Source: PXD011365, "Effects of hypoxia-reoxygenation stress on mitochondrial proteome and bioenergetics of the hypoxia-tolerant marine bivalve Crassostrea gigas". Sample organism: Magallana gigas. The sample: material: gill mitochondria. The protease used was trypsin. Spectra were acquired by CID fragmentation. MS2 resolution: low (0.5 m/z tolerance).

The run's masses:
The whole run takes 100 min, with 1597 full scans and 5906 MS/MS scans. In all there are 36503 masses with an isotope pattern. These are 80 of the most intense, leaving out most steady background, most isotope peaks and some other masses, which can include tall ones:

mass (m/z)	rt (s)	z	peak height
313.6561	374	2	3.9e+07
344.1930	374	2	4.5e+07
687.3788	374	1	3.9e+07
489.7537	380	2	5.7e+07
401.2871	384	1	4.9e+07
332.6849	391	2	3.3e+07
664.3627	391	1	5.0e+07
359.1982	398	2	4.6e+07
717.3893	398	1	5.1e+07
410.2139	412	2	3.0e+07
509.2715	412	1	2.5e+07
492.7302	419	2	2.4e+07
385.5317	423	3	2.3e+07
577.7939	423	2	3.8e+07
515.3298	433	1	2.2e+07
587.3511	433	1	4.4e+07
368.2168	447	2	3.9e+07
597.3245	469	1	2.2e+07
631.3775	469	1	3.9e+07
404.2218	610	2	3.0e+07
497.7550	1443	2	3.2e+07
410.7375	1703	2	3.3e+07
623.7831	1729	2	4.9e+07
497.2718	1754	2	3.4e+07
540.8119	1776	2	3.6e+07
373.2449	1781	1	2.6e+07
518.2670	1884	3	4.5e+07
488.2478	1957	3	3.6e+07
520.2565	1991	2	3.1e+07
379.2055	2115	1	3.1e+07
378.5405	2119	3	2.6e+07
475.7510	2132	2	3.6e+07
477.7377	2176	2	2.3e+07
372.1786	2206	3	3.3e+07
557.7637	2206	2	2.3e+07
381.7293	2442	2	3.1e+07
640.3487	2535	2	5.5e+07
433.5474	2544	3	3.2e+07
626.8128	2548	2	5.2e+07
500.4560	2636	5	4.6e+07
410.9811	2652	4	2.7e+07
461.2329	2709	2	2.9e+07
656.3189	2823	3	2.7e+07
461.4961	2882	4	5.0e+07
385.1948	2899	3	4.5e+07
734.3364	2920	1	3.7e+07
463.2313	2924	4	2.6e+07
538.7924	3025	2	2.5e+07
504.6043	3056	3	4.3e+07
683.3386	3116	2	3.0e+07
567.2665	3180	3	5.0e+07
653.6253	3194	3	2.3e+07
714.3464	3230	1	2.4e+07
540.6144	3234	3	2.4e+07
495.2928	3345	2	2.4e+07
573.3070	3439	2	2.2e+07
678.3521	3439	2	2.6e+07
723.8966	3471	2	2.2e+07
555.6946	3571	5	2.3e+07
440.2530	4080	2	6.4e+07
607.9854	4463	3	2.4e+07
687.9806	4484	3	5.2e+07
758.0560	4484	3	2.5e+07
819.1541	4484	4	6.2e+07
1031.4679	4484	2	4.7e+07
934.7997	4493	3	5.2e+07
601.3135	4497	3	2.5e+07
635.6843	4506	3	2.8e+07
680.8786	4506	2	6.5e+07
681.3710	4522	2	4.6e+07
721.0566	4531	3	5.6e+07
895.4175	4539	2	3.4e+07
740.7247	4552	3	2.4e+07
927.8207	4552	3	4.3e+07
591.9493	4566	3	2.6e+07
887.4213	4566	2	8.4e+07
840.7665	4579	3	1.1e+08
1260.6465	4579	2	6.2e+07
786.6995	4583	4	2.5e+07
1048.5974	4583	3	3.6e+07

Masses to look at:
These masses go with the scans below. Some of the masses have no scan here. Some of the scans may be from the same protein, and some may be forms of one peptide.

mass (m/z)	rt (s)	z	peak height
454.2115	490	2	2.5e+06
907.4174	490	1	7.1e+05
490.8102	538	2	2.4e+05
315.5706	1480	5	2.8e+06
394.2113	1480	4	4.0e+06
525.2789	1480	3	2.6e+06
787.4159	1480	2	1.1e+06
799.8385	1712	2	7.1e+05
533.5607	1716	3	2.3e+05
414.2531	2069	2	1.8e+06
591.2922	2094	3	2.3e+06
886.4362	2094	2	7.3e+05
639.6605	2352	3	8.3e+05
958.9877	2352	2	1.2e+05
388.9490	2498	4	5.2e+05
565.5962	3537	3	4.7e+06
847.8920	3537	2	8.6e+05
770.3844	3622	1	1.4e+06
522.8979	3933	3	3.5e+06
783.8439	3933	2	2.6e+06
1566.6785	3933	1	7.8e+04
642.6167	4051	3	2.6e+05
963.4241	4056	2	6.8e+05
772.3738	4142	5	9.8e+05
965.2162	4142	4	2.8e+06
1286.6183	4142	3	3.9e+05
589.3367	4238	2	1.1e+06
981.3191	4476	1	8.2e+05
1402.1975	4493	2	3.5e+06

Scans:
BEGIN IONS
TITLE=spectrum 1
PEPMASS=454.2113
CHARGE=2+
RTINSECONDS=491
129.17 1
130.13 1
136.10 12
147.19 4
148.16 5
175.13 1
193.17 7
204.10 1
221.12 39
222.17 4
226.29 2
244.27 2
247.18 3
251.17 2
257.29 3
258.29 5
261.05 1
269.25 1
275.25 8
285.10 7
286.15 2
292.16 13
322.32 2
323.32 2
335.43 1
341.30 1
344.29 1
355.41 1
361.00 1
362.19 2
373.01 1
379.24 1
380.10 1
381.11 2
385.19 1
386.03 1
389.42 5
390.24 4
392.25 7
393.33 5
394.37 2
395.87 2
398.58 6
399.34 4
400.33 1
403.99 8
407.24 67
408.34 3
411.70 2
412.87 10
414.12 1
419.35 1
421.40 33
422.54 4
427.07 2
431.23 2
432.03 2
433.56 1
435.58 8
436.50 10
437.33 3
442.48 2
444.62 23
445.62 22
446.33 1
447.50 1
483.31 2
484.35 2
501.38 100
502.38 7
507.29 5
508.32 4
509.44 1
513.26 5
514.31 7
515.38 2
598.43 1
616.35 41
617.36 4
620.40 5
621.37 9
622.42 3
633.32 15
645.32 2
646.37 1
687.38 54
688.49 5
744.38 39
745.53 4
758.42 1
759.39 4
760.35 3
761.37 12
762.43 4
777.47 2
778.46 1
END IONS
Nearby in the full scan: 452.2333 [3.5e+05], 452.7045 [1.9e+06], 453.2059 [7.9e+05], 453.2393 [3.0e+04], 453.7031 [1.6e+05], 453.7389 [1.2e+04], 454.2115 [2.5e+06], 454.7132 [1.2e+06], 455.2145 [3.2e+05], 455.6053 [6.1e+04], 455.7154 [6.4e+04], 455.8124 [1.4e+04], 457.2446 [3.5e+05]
Call: YGADPEQK 99%
Annotated peaks: {"147.19": "y1", "193.17": "a2", "221.12": "b2", "257.29": "y2-H2O", "258.29": "y2-NH3", "275.25": "y2", "292.16": "b3", "407.24": "b4", "408.34": "b4 M+1", "484.35": "y4-NH3", "501.38": "y4", "502.38": "y4 M+1", "616.35": "y5", "617.36": "y5 M+1", "633.32": "b6", "687.38": "y6", "688.49": "y6 M+1", "744.38": "y7", "745.53": "y7 M+1", "761.37": "b7", "762.43": "b7 M+1"}

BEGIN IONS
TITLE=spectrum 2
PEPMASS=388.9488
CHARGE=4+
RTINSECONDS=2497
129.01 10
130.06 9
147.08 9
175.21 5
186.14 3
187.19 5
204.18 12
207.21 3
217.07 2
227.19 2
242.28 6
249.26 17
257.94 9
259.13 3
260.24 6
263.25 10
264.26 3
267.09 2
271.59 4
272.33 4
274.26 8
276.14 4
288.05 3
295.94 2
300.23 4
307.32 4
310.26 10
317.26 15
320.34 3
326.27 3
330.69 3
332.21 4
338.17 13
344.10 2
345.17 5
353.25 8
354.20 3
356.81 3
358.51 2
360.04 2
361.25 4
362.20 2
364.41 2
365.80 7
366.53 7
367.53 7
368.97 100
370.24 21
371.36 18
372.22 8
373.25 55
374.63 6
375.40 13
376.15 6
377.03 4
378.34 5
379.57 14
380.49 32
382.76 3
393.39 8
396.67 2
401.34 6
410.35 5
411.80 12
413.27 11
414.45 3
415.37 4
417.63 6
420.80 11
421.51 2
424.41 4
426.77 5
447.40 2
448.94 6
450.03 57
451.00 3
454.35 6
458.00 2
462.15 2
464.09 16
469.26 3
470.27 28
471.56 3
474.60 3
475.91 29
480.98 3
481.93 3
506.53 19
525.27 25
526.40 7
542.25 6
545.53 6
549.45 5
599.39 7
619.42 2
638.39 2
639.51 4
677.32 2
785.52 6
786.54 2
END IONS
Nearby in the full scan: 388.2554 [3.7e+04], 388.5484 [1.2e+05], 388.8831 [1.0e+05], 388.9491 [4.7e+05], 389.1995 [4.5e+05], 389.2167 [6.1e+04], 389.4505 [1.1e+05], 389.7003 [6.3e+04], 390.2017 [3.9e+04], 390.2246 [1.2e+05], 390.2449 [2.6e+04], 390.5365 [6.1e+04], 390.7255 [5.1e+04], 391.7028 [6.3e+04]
Call: KM[Oxidation]EHILWWHEK 98%
Annotated peaks: {"129.01": "y1-H2O", "147.08": "y1", "338.17": "y7^3", "393.39": "y5^2", "413.27": "y3", "414.45": "y3 M+1", "450.03": "y6^2", "475.91": "y10^3", "506.53": "y7^2", "525.27": "b4-NH3", "526.40": "b4-NH3 M+1", "542.25": "b4", "599.39": "y4"}

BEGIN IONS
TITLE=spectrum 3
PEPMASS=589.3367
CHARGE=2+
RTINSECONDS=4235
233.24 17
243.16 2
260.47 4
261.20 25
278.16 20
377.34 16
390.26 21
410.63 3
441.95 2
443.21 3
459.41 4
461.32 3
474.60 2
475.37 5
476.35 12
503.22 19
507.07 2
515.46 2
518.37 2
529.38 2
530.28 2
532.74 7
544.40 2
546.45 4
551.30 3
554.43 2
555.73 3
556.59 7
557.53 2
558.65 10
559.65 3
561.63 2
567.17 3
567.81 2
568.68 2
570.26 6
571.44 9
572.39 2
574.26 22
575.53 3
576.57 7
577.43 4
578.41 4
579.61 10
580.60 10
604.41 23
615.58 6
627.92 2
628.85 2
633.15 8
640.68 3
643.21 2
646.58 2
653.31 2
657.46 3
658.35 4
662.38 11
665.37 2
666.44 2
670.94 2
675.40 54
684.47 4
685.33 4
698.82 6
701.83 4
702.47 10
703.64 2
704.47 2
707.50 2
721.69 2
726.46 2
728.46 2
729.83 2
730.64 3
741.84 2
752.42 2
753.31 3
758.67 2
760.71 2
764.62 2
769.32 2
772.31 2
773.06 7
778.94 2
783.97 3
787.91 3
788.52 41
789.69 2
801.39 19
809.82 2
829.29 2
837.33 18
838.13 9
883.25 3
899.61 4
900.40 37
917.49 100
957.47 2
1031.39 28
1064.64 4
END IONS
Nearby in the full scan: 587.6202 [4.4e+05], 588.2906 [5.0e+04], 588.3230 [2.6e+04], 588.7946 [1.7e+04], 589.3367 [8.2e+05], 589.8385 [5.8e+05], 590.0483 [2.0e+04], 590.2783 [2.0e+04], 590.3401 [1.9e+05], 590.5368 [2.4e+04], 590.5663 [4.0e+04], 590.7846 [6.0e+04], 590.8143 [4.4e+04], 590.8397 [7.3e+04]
Call: LFELAQVVMK 99%
Annotated peaks: {"233.24": "a2", "261.20": "b2", "278.16": "y2", "377.34": "y3", "390.26": "b3", "475.37": "a4", "476.35": "y4", "503.22": "b4", "574.26": "b5", "604.41": "y5", "658.35": "y6-NH3", "675.40": "y6", "684.47": "b6-H2O", "685.33": "b6-NH3", "702.47": "b6", "703.64": "b6 M+1", "788.52": "y7", "789.69": "y7 M+1", "801.39": "b7", "900.40": "b8", "917.49": "y8", "1031.39": "b9", "1064.64": "y9"}

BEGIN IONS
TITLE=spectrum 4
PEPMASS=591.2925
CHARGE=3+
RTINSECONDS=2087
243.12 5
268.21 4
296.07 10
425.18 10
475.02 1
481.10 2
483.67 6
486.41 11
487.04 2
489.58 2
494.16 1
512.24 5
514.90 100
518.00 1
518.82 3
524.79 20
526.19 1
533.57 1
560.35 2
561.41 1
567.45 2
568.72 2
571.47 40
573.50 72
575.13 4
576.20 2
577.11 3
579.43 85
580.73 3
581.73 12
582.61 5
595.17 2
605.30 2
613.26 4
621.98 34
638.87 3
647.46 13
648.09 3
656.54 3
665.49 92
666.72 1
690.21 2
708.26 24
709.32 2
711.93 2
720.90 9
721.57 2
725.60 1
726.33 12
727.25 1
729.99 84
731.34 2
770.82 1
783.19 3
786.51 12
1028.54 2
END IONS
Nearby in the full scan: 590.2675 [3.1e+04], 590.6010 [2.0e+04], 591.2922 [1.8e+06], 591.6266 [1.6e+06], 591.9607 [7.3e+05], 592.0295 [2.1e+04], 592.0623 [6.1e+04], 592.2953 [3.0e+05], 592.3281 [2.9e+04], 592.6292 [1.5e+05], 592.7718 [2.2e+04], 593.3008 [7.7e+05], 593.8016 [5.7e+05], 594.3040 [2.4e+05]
Call: EAIESTIGPNAYQHNK 99%
Annotated peaks: {"243.12": "y2-H2O", "296.07": "b3-H2O", "425.18": "b4-H2O", "486.41": "y8^2", "512.24": "b5-H2O", "514.90": "y9^2", "524.79": "y14^3", "571.47": "y10^2", "621.98": "y11^2", "656.54": "y12-H2O^2", "665.49": "y12^2", "720.90": "y13-H2O^2", "726.33": "b7-H2O", "727.25": "b7-H2O M+1", "729.99": "y13^2", "786.51": "y14^2", "1028.54": "y9"}

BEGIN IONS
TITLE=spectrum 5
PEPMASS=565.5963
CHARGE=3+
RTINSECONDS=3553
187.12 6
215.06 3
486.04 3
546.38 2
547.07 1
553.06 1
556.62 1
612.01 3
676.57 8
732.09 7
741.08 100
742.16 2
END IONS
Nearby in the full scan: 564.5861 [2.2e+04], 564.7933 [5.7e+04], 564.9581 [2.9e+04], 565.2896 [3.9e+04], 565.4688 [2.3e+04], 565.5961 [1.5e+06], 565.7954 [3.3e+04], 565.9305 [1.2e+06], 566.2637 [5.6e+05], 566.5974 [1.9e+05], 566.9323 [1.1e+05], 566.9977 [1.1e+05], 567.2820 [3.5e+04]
Call: TIEEMMDDVAEQRK 90%
Annotated peaks: {"187.12": "a2", "215.06": "b2", "612.01": "y10^2", "676.57": "y11^2", "732.09": "y12-H2O^2", "741.08": "y12^2"}

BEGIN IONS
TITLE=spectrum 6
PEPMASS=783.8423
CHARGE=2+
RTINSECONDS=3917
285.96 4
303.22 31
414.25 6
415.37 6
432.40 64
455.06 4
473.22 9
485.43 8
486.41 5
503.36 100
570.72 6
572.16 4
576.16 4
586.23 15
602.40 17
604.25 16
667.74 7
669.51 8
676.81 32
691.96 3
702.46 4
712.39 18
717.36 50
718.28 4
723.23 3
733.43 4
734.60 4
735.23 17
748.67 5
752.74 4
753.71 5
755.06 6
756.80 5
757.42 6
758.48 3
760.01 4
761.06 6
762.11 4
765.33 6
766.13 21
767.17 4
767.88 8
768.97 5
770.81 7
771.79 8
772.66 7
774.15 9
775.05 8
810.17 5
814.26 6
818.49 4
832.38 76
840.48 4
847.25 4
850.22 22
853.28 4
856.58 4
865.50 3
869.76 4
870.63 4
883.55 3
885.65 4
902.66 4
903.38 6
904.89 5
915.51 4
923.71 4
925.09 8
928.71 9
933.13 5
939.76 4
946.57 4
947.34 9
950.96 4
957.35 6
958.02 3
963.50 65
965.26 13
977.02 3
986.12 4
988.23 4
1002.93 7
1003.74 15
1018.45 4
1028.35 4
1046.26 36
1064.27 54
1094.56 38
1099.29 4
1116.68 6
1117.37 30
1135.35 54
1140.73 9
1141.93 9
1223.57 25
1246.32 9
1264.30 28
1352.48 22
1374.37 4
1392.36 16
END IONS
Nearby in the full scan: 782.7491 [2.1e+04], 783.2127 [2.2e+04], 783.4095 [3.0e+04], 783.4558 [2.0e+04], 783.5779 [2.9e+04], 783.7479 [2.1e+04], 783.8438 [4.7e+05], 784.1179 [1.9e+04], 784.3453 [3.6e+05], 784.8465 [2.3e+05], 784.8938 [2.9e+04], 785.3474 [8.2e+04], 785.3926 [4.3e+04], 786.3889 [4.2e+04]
Call: TIEEMMDDVAEQR 99%
Annotated peaks: {"303.22": "y2", "414.25": "y3-H2O", "432.40": "y3", "455.06": "b4-H2O", "473.22": "b4", "503.36": "y4", "576.16": "a5", "586.23": "b5-H2O", "602.40": "y5", "604.25": "b5", "676.81": "y11^2", "717.36": "y6", "718.28": "y6 M+1", "735.23": "b6", "814.26": "y7-H2O", "832.38": "y7", "850.22": "b7", "947.34": "b8-H2O", "963.50": "y8", "965.26": "b8", "1046.26": "b9-H2O", "1064.27": "b9", "1094.56": "y9", "1117.37": "b10-H2O", "1135.35": "b10", "1223.57": "y10", "1246.32": "b11-H2O", "1264.30": "b11", "1352.48": "y11", "1392.36": "b12"}

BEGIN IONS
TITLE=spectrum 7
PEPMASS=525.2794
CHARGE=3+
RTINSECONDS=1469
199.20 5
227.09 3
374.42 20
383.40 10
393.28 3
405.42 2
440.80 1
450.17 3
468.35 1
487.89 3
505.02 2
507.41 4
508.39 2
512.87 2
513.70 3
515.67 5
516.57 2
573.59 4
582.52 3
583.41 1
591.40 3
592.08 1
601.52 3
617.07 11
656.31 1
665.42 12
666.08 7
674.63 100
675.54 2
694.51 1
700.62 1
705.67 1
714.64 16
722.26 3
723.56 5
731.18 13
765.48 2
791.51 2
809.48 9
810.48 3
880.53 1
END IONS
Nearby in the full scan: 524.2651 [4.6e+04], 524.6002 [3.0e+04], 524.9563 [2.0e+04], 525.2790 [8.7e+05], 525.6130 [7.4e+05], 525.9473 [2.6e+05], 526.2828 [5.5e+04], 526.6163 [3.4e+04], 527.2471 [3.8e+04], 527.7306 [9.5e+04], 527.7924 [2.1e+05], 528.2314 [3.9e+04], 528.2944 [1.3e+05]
Call: LIDSHKDEKDFVK 99%
Annotated peaks: {"199.20": "a2", "227.09": "b2", "374.42": "y6-H2O^2", "383.40": "y6^2", "393.28": "y3", "450.17": "y11^3", "487.89": "y12^3", "573.59": "y9^2", "591.40": "b10^2", "617.07": "y10^2", "674.63": "y11^2", "714.64": "b12^2", "731.18": "y12^2", "765.48": "y6", "791.51": "b7-H2O", "809.48": "b7", "810.48": "b7 M+1"}

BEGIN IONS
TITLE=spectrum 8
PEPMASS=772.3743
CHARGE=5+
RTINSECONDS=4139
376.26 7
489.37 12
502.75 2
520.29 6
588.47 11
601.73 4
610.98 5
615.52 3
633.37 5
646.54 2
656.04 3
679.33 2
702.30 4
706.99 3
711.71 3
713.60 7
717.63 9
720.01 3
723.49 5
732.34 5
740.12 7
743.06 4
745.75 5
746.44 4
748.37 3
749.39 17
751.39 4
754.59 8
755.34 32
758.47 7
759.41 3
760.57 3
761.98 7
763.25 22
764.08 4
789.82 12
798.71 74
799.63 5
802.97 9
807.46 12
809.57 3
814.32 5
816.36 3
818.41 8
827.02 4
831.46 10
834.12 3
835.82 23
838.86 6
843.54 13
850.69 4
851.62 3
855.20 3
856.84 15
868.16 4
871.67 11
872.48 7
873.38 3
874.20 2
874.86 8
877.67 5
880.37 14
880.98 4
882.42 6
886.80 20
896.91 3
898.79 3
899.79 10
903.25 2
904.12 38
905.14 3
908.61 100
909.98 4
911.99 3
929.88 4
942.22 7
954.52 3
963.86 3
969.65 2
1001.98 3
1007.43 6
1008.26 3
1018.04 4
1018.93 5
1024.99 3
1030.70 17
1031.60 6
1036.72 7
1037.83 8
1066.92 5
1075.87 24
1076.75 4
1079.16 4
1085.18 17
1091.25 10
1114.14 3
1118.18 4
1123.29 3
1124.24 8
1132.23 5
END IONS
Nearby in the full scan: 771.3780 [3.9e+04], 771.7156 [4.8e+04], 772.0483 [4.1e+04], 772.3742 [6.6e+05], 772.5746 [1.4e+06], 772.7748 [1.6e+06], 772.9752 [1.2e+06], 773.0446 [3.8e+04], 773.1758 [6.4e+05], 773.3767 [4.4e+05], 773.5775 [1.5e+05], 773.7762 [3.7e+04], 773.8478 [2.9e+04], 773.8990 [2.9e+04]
Call: DLSGFIDGTENAADEESRQNIAVDKETGGSYVITQK 99%
Annotated peaks: {"489.37": "y4", "520.29": "b5", "588.47": "y5", "633.37": "b6", "748.37": "b7", "751.39": "y6", "798.71": "y15^2", "880.37": "y24^3", "904.12": "y25^3", "1037.83": "y29^3", "1075.87": "b20^2 or y30^3"}

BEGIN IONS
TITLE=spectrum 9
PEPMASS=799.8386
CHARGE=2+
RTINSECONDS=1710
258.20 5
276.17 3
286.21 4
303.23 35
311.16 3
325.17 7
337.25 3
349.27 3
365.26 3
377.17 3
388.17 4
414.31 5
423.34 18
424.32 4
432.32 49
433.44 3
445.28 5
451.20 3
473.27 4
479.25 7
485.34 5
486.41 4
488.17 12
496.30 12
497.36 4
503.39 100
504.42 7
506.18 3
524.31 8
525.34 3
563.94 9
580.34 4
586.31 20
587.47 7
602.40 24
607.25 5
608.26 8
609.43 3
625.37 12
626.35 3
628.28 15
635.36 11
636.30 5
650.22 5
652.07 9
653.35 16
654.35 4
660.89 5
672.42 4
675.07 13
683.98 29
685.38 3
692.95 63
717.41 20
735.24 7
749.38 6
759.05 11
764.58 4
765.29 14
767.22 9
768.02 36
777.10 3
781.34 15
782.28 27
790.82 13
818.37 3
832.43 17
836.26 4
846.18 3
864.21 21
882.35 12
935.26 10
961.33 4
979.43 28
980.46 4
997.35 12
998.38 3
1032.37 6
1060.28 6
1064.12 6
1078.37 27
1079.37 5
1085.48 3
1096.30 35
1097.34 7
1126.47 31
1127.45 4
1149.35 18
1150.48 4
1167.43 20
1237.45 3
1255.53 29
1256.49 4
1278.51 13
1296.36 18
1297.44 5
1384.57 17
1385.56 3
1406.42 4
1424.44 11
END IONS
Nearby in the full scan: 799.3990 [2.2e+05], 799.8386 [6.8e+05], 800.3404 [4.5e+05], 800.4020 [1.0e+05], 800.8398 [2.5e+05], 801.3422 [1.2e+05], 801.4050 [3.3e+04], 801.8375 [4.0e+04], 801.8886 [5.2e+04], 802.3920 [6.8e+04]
Relative to scan 6, this peptide measures about 31.99 Da heavier. The peaks in common include scan 6's b4, y2, y3, y4, y5, y6 and y7. Shifted by that mass: that scan's b6 to 767.22, b7 to 882.35, b8 to 997.35, b9 to 1096.30, b10 to 1167.43.
Call: TIEEM[Oxidation]M[Oxidation]DDVAEQR 99%
Annotated peaks: {"286.21": "y2-NH3", "303.23": "y2", "414.31": "y3-H2O", "432.32": "y3", "433.44": "y3 M+1", "445.28": "a4", "473.27": "b4", "485.34": "y4-H2O", "503.39": "y4", "504.42": "y4 M+1", "563.94": "y9^2", "602.40": "y5", "628.28": "y10^2", "683.98": "y11-H2O^2", "692.95": "y11^2", "717.41": "y6", "767.22": "b6", "790.82": "parent-H2O^2", "832.43": "y7", "882.35": "b7", "979.43": "y8 or b8-H2O", "997.35": "b8", "998.38": "b8 M+1", "1078.37": "b9-H2O", "1079.37": "b9-H2O M+1", "1096.30": "b9", "1097.34": "b9 M+1", "1126.47": "y9", "1127.45": "y9 M+1", "1167.43": "b10", "1237.45": "y10-H2O", "1255.53": "y10", "1256.49": "y10 M+1", "1278.51": "b11-H2O", "1384.57": "y11", "1385.56": "y11 M+1"}

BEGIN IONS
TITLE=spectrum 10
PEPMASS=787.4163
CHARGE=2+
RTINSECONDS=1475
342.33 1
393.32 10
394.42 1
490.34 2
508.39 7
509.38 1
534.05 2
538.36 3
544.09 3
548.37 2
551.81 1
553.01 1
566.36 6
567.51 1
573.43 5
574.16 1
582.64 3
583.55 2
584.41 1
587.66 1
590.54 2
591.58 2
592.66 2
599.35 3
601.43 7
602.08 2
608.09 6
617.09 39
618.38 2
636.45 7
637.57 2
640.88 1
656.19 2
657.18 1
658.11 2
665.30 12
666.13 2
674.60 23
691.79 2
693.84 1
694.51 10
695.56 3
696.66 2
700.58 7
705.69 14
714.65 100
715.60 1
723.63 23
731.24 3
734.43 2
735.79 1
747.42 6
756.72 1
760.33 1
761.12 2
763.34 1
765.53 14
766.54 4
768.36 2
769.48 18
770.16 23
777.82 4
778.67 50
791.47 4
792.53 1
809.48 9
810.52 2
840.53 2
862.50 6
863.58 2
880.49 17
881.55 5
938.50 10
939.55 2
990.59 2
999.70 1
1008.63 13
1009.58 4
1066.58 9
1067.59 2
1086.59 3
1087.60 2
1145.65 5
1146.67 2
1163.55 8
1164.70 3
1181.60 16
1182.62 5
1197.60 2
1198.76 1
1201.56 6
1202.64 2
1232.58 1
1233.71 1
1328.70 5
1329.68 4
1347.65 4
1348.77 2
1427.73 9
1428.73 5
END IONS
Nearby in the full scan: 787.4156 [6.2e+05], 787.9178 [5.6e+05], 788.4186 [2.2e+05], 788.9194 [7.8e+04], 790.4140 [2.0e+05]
The same neutral mass as scan 7, in a different charge state and at about the same time. Recurring here: scan 7's b7, b12^2, y3, y6, y9^2, y10^2 and y11^2.
Call: LIDSHKDEKDFVK 99%
Annotated peaks: {"393.32": "y3", "394.42": "y3 M+1", "508.39": "y4", "509.38": "y4 M+1", "538.36": "a5", "566.36": "b5", "567.51": "b5 M+1", "573.43": "y9^2", "617.09": "y10^2", "618.38": "y5-H2O", "636.45": "y5", "637.57": "y5 M+1", "665.30": "y11-H2O^2 or b11^2", "674.60": "y11^2", "694.51": "b6", "695.56": "b6 M+1", "714.65": "b12^2", "747.42": "y6-H2O", "765.53": "y6", "766.54": "y6 M+1", "778.67": "parent-H2O^2", "791.47": "b7-H2O", "809.48": "b7", "810.52": "b7 M+1", "862.50": "y7-H2O", "863.58": "y7-H2O M+1", "880.49": "y7", "881.55": "y7 M+1", "938.50": "b8", "939.55": "b8 M+1", "1008.63": "y8", "1009.58": "y8 M+1", "1066.58": "b9", "1067.59": "b9 M+1", "1145.65": "y9", "1146.67": "y9 M+1", "1163.55": "b10-H2O", "1181.60": "b10", "1182.62": "b10 M+1", "1328.70": "b11", "1347.65": "y11", "1348.77": "y11 M+1", "1427.73": "b12", "1428.73": "b12 M+1"}

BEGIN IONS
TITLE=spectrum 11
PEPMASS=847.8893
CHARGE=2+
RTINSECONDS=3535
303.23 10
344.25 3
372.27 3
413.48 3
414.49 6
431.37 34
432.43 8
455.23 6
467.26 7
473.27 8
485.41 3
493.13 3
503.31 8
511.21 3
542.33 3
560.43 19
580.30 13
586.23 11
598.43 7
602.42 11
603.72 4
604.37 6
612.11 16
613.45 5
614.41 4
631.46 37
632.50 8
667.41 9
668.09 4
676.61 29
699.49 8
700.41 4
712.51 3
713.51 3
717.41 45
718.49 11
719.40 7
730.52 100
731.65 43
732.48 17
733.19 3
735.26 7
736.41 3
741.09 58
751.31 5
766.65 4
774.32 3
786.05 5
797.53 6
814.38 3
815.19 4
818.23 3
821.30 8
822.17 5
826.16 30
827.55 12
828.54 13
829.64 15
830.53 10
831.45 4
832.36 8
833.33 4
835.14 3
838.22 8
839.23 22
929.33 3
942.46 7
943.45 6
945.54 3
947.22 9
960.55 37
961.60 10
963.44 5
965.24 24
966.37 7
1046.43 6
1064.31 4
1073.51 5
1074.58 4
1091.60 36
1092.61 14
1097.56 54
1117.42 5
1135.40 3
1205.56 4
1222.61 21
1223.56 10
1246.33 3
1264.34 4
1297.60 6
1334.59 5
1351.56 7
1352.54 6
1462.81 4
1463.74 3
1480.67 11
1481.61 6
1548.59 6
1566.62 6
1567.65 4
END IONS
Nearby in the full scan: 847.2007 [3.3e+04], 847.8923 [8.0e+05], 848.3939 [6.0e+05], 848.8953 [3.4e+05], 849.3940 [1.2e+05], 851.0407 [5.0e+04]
Same neutral mass as scan 5, at another charge and at about the same time. Recurring here: that scan's y10^2, y11^2 and y12^2.
Call: TIEEMMDDVAEQRK 99%
Annotated peaks: {"303.23": "y2", "344.25": "b3", "431.37": "y3", "432.43": "y3 M+1", "455.23": "b4-H2O", "473.27": "b4", "542.33": "y4-H2O", "560.43": "y4", "586.23": "b5-H2O", "604.37": "b5", "612.11": "y10^2", "613.45": "y5-H2O", "631.46": "y5", "632.50": "y5 M+1", "667.41": "y11-H2O^2", "676.61": "y11^2", "712.51": "y6-H2O", "713.51": "y6-NH3", "717.41": "b6-H2O", "718.49": "b6-H2O M+1", "730.52": "y6", "731.65": "y6 M+1", "741.09": "y12^2", "797.53": "y13^2", "827.55": "y7-H2O", "828.54": "y7-NH3", "832.36": "b7-H2O", "833.33": "b7-H2O M+1", "839.23": "parent-H2O^2", "942.46": "y8-H2O", "960.55": "y8", "961.60": "y8 M+1", "1046.43": "b9-H2O", "1073.51": "y9-H2O", "1091.60": "y9", "1092.61": "y9 M+1", "1205.56": "y10-NH3", "1222.61": "y10", "1223.56": "y10 M+1", "1334.59": "y11-NH3", "1480.67": "y12", "1481.61": "y12 M+1"}

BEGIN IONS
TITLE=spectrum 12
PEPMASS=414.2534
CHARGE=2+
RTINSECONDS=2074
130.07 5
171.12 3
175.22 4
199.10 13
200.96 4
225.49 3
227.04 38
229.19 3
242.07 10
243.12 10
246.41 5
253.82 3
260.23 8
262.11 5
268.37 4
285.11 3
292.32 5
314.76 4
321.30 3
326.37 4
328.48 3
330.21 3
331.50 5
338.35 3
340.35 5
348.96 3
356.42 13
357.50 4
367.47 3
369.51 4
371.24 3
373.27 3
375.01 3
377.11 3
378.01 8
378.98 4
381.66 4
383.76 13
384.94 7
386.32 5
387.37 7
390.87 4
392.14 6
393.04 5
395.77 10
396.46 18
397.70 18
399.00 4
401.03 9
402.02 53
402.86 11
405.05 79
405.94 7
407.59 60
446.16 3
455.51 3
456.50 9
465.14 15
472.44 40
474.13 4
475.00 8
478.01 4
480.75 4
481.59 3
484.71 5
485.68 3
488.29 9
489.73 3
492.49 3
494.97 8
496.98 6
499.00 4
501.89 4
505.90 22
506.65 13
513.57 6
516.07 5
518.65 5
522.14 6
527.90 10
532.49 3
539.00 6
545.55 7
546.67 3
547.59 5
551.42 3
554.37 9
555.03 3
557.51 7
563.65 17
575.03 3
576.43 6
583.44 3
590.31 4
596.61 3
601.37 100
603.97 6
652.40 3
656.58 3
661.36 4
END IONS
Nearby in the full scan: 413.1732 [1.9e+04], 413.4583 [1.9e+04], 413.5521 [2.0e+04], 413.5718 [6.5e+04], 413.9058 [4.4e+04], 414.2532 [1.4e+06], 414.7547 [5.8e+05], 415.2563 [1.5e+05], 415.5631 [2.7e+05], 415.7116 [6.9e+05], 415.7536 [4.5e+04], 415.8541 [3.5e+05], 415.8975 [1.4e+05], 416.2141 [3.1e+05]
Call: unassigned

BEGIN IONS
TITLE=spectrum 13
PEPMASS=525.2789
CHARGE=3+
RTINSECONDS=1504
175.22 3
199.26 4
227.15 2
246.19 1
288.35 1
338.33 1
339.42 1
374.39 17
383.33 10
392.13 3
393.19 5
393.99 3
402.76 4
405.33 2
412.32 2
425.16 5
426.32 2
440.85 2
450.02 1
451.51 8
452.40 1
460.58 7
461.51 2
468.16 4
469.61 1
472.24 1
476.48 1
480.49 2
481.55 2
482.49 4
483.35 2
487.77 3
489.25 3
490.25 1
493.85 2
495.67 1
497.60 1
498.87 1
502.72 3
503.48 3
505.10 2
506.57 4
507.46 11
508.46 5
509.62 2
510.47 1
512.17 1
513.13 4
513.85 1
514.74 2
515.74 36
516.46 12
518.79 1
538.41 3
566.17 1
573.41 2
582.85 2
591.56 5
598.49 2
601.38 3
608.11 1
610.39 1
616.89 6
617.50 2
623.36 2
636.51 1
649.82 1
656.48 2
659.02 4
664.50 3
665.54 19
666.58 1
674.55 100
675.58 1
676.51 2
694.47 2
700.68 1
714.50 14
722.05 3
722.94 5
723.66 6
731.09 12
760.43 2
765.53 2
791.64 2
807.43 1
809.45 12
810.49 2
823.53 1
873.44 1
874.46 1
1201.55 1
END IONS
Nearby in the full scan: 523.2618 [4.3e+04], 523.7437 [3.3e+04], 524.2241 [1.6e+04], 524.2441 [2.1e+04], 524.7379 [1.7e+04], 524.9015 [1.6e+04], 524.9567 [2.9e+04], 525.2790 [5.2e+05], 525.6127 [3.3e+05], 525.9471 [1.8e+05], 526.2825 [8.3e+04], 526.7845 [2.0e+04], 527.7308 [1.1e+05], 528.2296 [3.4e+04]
Same precursor as scan 7. Recurring here: scan 7's b12^2, y3, y6, y6^2, y9^2, y10^2, y11^2 and y12^2.
Call: LIDSHKDEKDFVK 99%
Annotated peaks: {"199.26": "a2", "227.15": "b2", "374.39": "y6-H2O^2", "383.33": "y6^2", "393.19": "y3", "440.85": "y7^2", "573.41": "y9^2", "591.56": "b10^2", "616.89": "y10^2", "674.55": "y11^2", "714.50": "b12^2", "731.09": "y12^2", "765.53": "y6", "809.45": "b7", "810.49": "b7 M+1"}

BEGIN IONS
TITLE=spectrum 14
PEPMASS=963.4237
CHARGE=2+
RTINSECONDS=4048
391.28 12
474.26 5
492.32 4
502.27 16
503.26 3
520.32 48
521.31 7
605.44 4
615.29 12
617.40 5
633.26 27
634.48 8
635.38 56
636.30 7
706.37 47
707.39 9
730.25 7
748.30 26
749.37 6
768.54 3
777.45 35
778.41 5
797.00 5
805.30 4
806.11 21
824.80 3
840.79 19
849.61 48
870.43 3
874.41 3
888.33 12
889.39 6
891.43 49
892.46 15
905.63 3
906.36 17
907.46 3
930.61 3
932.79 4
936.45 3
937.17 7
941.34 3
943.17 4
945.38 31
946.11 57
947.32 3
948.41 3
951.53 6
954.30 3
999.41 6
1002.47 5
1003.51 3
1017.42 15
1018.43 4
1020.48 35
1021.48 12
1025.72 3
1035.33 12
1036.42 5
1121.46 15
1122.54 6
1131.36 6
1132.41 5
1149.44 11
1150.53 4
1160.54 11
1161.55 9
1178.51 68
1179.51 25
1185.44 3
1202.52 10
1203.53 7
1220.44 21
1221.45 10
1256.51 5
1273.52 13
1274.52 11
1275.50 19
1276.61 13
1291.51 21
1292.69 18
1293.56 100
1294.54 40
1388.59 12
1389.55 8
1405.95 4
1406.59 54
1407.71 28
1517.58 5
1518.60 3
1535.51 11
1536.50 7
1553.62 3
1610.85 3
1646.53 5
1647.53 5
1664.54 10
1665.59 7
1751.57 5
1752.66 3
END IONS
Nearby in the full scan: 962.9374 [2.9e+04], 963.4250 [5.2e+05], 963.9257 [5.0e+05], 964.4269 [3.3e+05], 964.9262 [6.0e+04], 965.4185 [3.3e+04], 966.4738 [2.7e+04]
Call: DLSGFIDGTENAADEESR 99%
Annotated peaks: {"391.28": "y3", "492.32": "a5", "502.27": "b5-H2O or y4-H2O", "520.32": "y4 or b5", "605.44": "a6", "615.29": "b6-H2O", "617.40": "y5-H2O", "633.26": "b6", "635.38": "y5", "636.30": "y5 M+1", "706.37": "y6", "707.39": "y6 M+1", "730.25": "b7-H2O", "748.30": "b7", "749.37": "b7 M+1", "777.45": "y7", "778.41": "y7 M+1", "805.30": "b8", "806.11": "y15^2", "849.61": "y16^2", "874.41": "y8-NH3", "888.33": "b9-H2O", "889.39": "b9-H2O M+1", "891.43": "y8", "892.46": "y8 M+1", "906.36": "b9", "907.46": "b9 M+1", "1002.47": "y9-H2O", "1017.42": "b10-H2O", "1018.43": "b10-H2O M+1", "1020.48": "y9", "1021.48": "y9 M+1", "1035.33": "b10", "1036.42": "b10 M+1", "1121.46": "y10", "1122.54": "y10 M+1", "1149.44": "b11", "1150.53": "b11 M+1", "1160.54": "y11-H2O", "1161.55": "y11-H2O M+1", "1178.51": "y11", "1179.51": "y11 M+1", "1202.52": "b12-H2O", "1220.44": "b12", "1221.45": "b12 M+1", "1273.52": "b13-H2O", "1274.52": "b13-H2O M+1", "1275.50": "y12-H2O", "1276.61": "y12-H2O M+1", "1291.51": "b13", "1292.69": "b13 M+1", "1293.56": "y12", "1294.54": "y12 M+1", "1388.59": "b14-H2O or y13-H2O", "1406.59": "y13", "1407.71": "y13 M+1", "1517.58": "b15-H2O", "1535.51": "b15", "1536.50": "b15 M+1", "1553.62": "y14", "1610.85": "y15", "1664.54": "b16", "1665.59": "b16 M+1", "1751.57": "b17", "1752.66": "b17 M+1"}

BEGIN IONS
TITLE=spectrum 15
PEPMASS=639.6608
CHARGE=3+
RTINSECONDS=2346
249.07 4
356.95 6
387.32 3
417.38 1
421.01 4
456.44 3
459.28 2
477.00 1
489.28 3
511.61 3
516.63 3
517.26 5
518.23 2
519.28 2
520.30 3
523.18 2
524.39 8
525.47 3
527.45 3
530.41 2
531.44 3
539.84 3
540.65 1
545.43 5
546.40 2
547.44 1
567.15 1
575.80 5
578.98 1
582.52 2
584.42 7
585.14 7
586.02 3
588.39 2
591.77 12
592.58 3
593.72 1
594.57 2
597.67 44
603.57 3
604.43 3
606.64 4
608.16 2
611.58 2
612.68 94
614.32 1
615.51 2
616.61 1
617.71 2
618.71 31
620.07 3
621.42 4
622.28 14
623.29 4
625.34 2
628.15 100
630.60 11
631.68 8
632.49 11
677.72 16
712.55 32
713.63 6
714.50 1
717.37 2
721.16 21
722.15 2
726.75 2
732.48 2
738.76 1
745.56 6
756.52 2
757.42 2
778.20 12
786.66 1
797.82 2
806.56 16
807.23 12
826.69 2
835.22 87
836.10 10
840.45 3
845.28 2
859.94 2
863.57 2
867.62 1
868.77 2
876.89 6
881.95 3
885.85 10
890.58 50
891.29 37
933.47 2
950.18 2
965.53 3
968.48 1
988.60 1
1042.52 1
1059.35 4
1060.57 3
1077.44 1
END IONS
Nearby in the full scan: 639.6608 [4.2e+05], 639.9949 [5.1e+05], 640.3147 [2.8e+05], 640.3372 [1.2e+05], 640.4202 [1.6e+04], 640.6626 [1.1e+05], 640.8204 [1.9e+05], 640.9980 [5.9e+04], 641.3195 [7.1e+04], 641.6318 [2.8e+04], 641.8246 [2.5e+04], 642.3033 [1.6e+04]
Call: M[Oxidation]TGGNSWQQAKPVEIVR 99%
Annotated peaks: {"249.07": "b2", "387.32": "y3", "456.44": "y8^2", "520.30": "y9^2", "584.42": "y10^2", "615.51": "y5", "677.72": "y11^2", "712.55": "y6", "713.63": "y6 M+1", "721.16": "y12^2", "778.20": "y13^2", "806.56": "y14^2", "835.22": "y15^2", "840.45": "y7", "885.85": "y16^2"}

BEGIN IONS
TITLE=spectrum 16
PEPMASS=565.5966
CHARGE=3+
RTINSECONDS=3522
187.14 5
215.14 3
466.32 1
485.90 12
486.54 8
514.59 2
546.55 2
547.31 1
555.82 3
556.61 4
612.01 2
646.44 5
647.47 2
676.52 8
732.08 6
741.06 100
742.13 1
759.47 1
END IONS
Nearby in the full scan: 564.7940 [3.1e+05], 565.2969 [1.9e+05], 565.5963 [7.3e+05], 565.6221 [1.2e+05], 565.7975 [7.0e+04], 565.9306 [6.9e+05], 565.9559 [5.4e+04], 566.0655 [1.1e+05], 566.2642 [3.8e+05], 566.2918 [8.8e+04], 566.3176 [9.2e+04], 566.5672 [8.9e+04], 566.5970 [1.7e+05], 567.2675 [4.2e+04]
The same precursor as scan 5. Shared peaks include scan 5's b2, y10^2, y11^2 and y12^2.
Call: TIEEMMDDVAEQRK 90%
Annotated peaks: {"187.14": "a2", "215.14": "b2", "546.55": "y9^2", "612.01": "y10^2", "676.52": "y11^2", "741.06": "y12^2"}

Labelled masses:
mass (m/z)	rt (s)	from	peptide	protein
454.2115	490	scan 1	YGADPEQK	NADH dehydrogenase [ubiquinone] 1 beta subcomplex subunit 9 (A0A8W8KG45)
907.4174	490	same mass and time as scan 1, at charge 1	YGADPEQK	NADH dehydrogenase [ubiquinone] 1 beta subcomplex subunit 9 (A0A8W8KG45)
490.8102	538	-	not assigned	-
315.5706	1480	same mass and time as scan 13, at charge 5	LIDSHKDEKDFVK	NADH dehydrogenase [ubiquinone] 1 beta subcomplex subunit 9 (A0A8W8KG45)
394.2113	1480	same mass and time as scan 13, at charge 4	LIDSHKDEKDFVK	NADH dehydrogenase [ubiquinone] 1 beta subcomplex subunit 9 (A0A8W8KG45)
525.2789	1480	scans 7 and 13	LIDSHKDEKDFVK	NADH dehydrogenase [ubiquinone] 1 beta subcomplex subunit 9 (A0A8W8KG45)
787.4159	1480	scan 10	LIDSHKDEKDFVK	NADH dehydrogenase [ubiquinone] 1 beta subcomplex subunit 9 (A0A8W8KG45)
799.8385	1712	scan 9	TIEEM[Oxidation]M[Oxidation]DDVAEQR	NADH dehydrogenase [ubiquinone] 1 beta subcomplex subunit 9 (A0A8W8KG45)
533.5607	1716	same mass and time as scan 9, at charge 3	TIEEM[Oxidation]M[Oxidation]DDVAEQR	NADH dehydrogenase [ubiquinone] 1 beta subcomplex subunit 9 (A0A8W8KG45)
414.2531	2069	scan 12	not assigned	-
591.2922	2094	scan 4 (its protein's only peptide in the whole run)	EAIESTIGPNAYQHNK	Dynein light chain Tctex-type 1 (K1QUN6) (rests on one peptide)
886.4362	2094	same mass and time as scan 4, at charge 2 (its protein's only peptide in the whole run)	EAIESTIGPNAYQHNK	Dynein light chain Tctex-type 1 (K1QUN6) (rests on one peptide)
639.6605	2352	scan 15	M[Oxidation]TGGNSWQQAKPVEIVR	Uncharacterized protein yfeX (K1RBF6)
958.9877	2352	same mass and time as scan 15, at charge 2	M[Oxidation]TGGNSWQQAKPVEIVR	Uncharacterized protein yfeX (K1RBF6)
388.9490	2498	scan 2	KM[Oxidation]EHILWWHEK	NADH dehydrogenase [ubiquinone] 1 beta subcomplex subunit 9 (A0A8W8KG45)
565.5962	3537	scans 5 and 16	TIEEMMDDVAEQRK	NADH dehydrogenase [ubiquinone] 1 beta subcomplex subunit 9 (A0A8W8KG45)
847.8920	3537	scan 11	TIEEMMDDVAEQRK	NADH dehydrogenase [ubiquinone] 1 beta subcomplex subunit 9 (A0A8W8KG45)
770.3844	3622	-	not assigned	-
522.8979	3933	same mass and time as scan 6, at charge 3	TIEEMMDDVAEQR	NADH dehydrogenase [ubiquinone] 1 beta subcomplex subunit 9 (A0A8W8KG45)
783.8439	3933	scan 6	TIEEMMDDVAEQR	NADH dehydrogenase [ubiquinone] 1 beta subcomplex subunit 9 (A0A8W8KG45)
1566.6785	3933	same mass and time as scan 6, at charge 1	TIEEMMDDVAEQR	NADH dehydrogenase [ubiquinone] 1 beta subcomplex subunit 9 (A0A8W8KG45)
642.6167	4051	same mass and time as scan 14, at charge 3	DLSGFIDGTENAADEESR	Uncharacterized protein yfeX (K1RBF6)
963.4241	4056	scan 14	DLSGFIDGTENAADEESR	Uncharacterized protein yfeX (K1RBF6)
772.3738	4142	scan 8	DLSGFIDGTENAADEESRQNIAVDKETGGSYVITQK	Uncharacterized protein yfeX (K1RBF6)
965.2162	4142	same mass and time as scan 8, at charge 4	DLSGFIDGTENAADEESRQNIAVDKETGGSYVITQK	Uncharacterized protein yfeX (K1RBF6)
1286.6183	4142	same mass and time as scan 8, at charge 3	DLSGFIDGTENAADEESRQNIAVDKETGGSYVITQK	Uncharacterized protein yfeX (K1RBF6)
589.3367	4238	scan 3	LFELAQVVMK	Uncharacterized protein yfeX (K1RBF6)
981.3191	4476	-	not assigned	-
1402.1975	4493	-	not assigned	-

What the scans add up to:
- Scans 1, 2, 5, 6, 7, 9, 10, 11, 13 and 16: 5 peptides of NADH dehydrogenase [ubiquinone] 1 beta subcomplex subunit 9 (A0A8W8KG45, Magallana gigas). These scans cover residues 58-70 and 134-166 of its 179 residues.
- Scans 3, 8, 14 and 15: 4 peptides of Uncharacterized protein yfeX (CGI_10018053, K1RBF6, Magallana gigas). These scans cover residues 128-137, 160-195 and 269-285 of its 354 residues.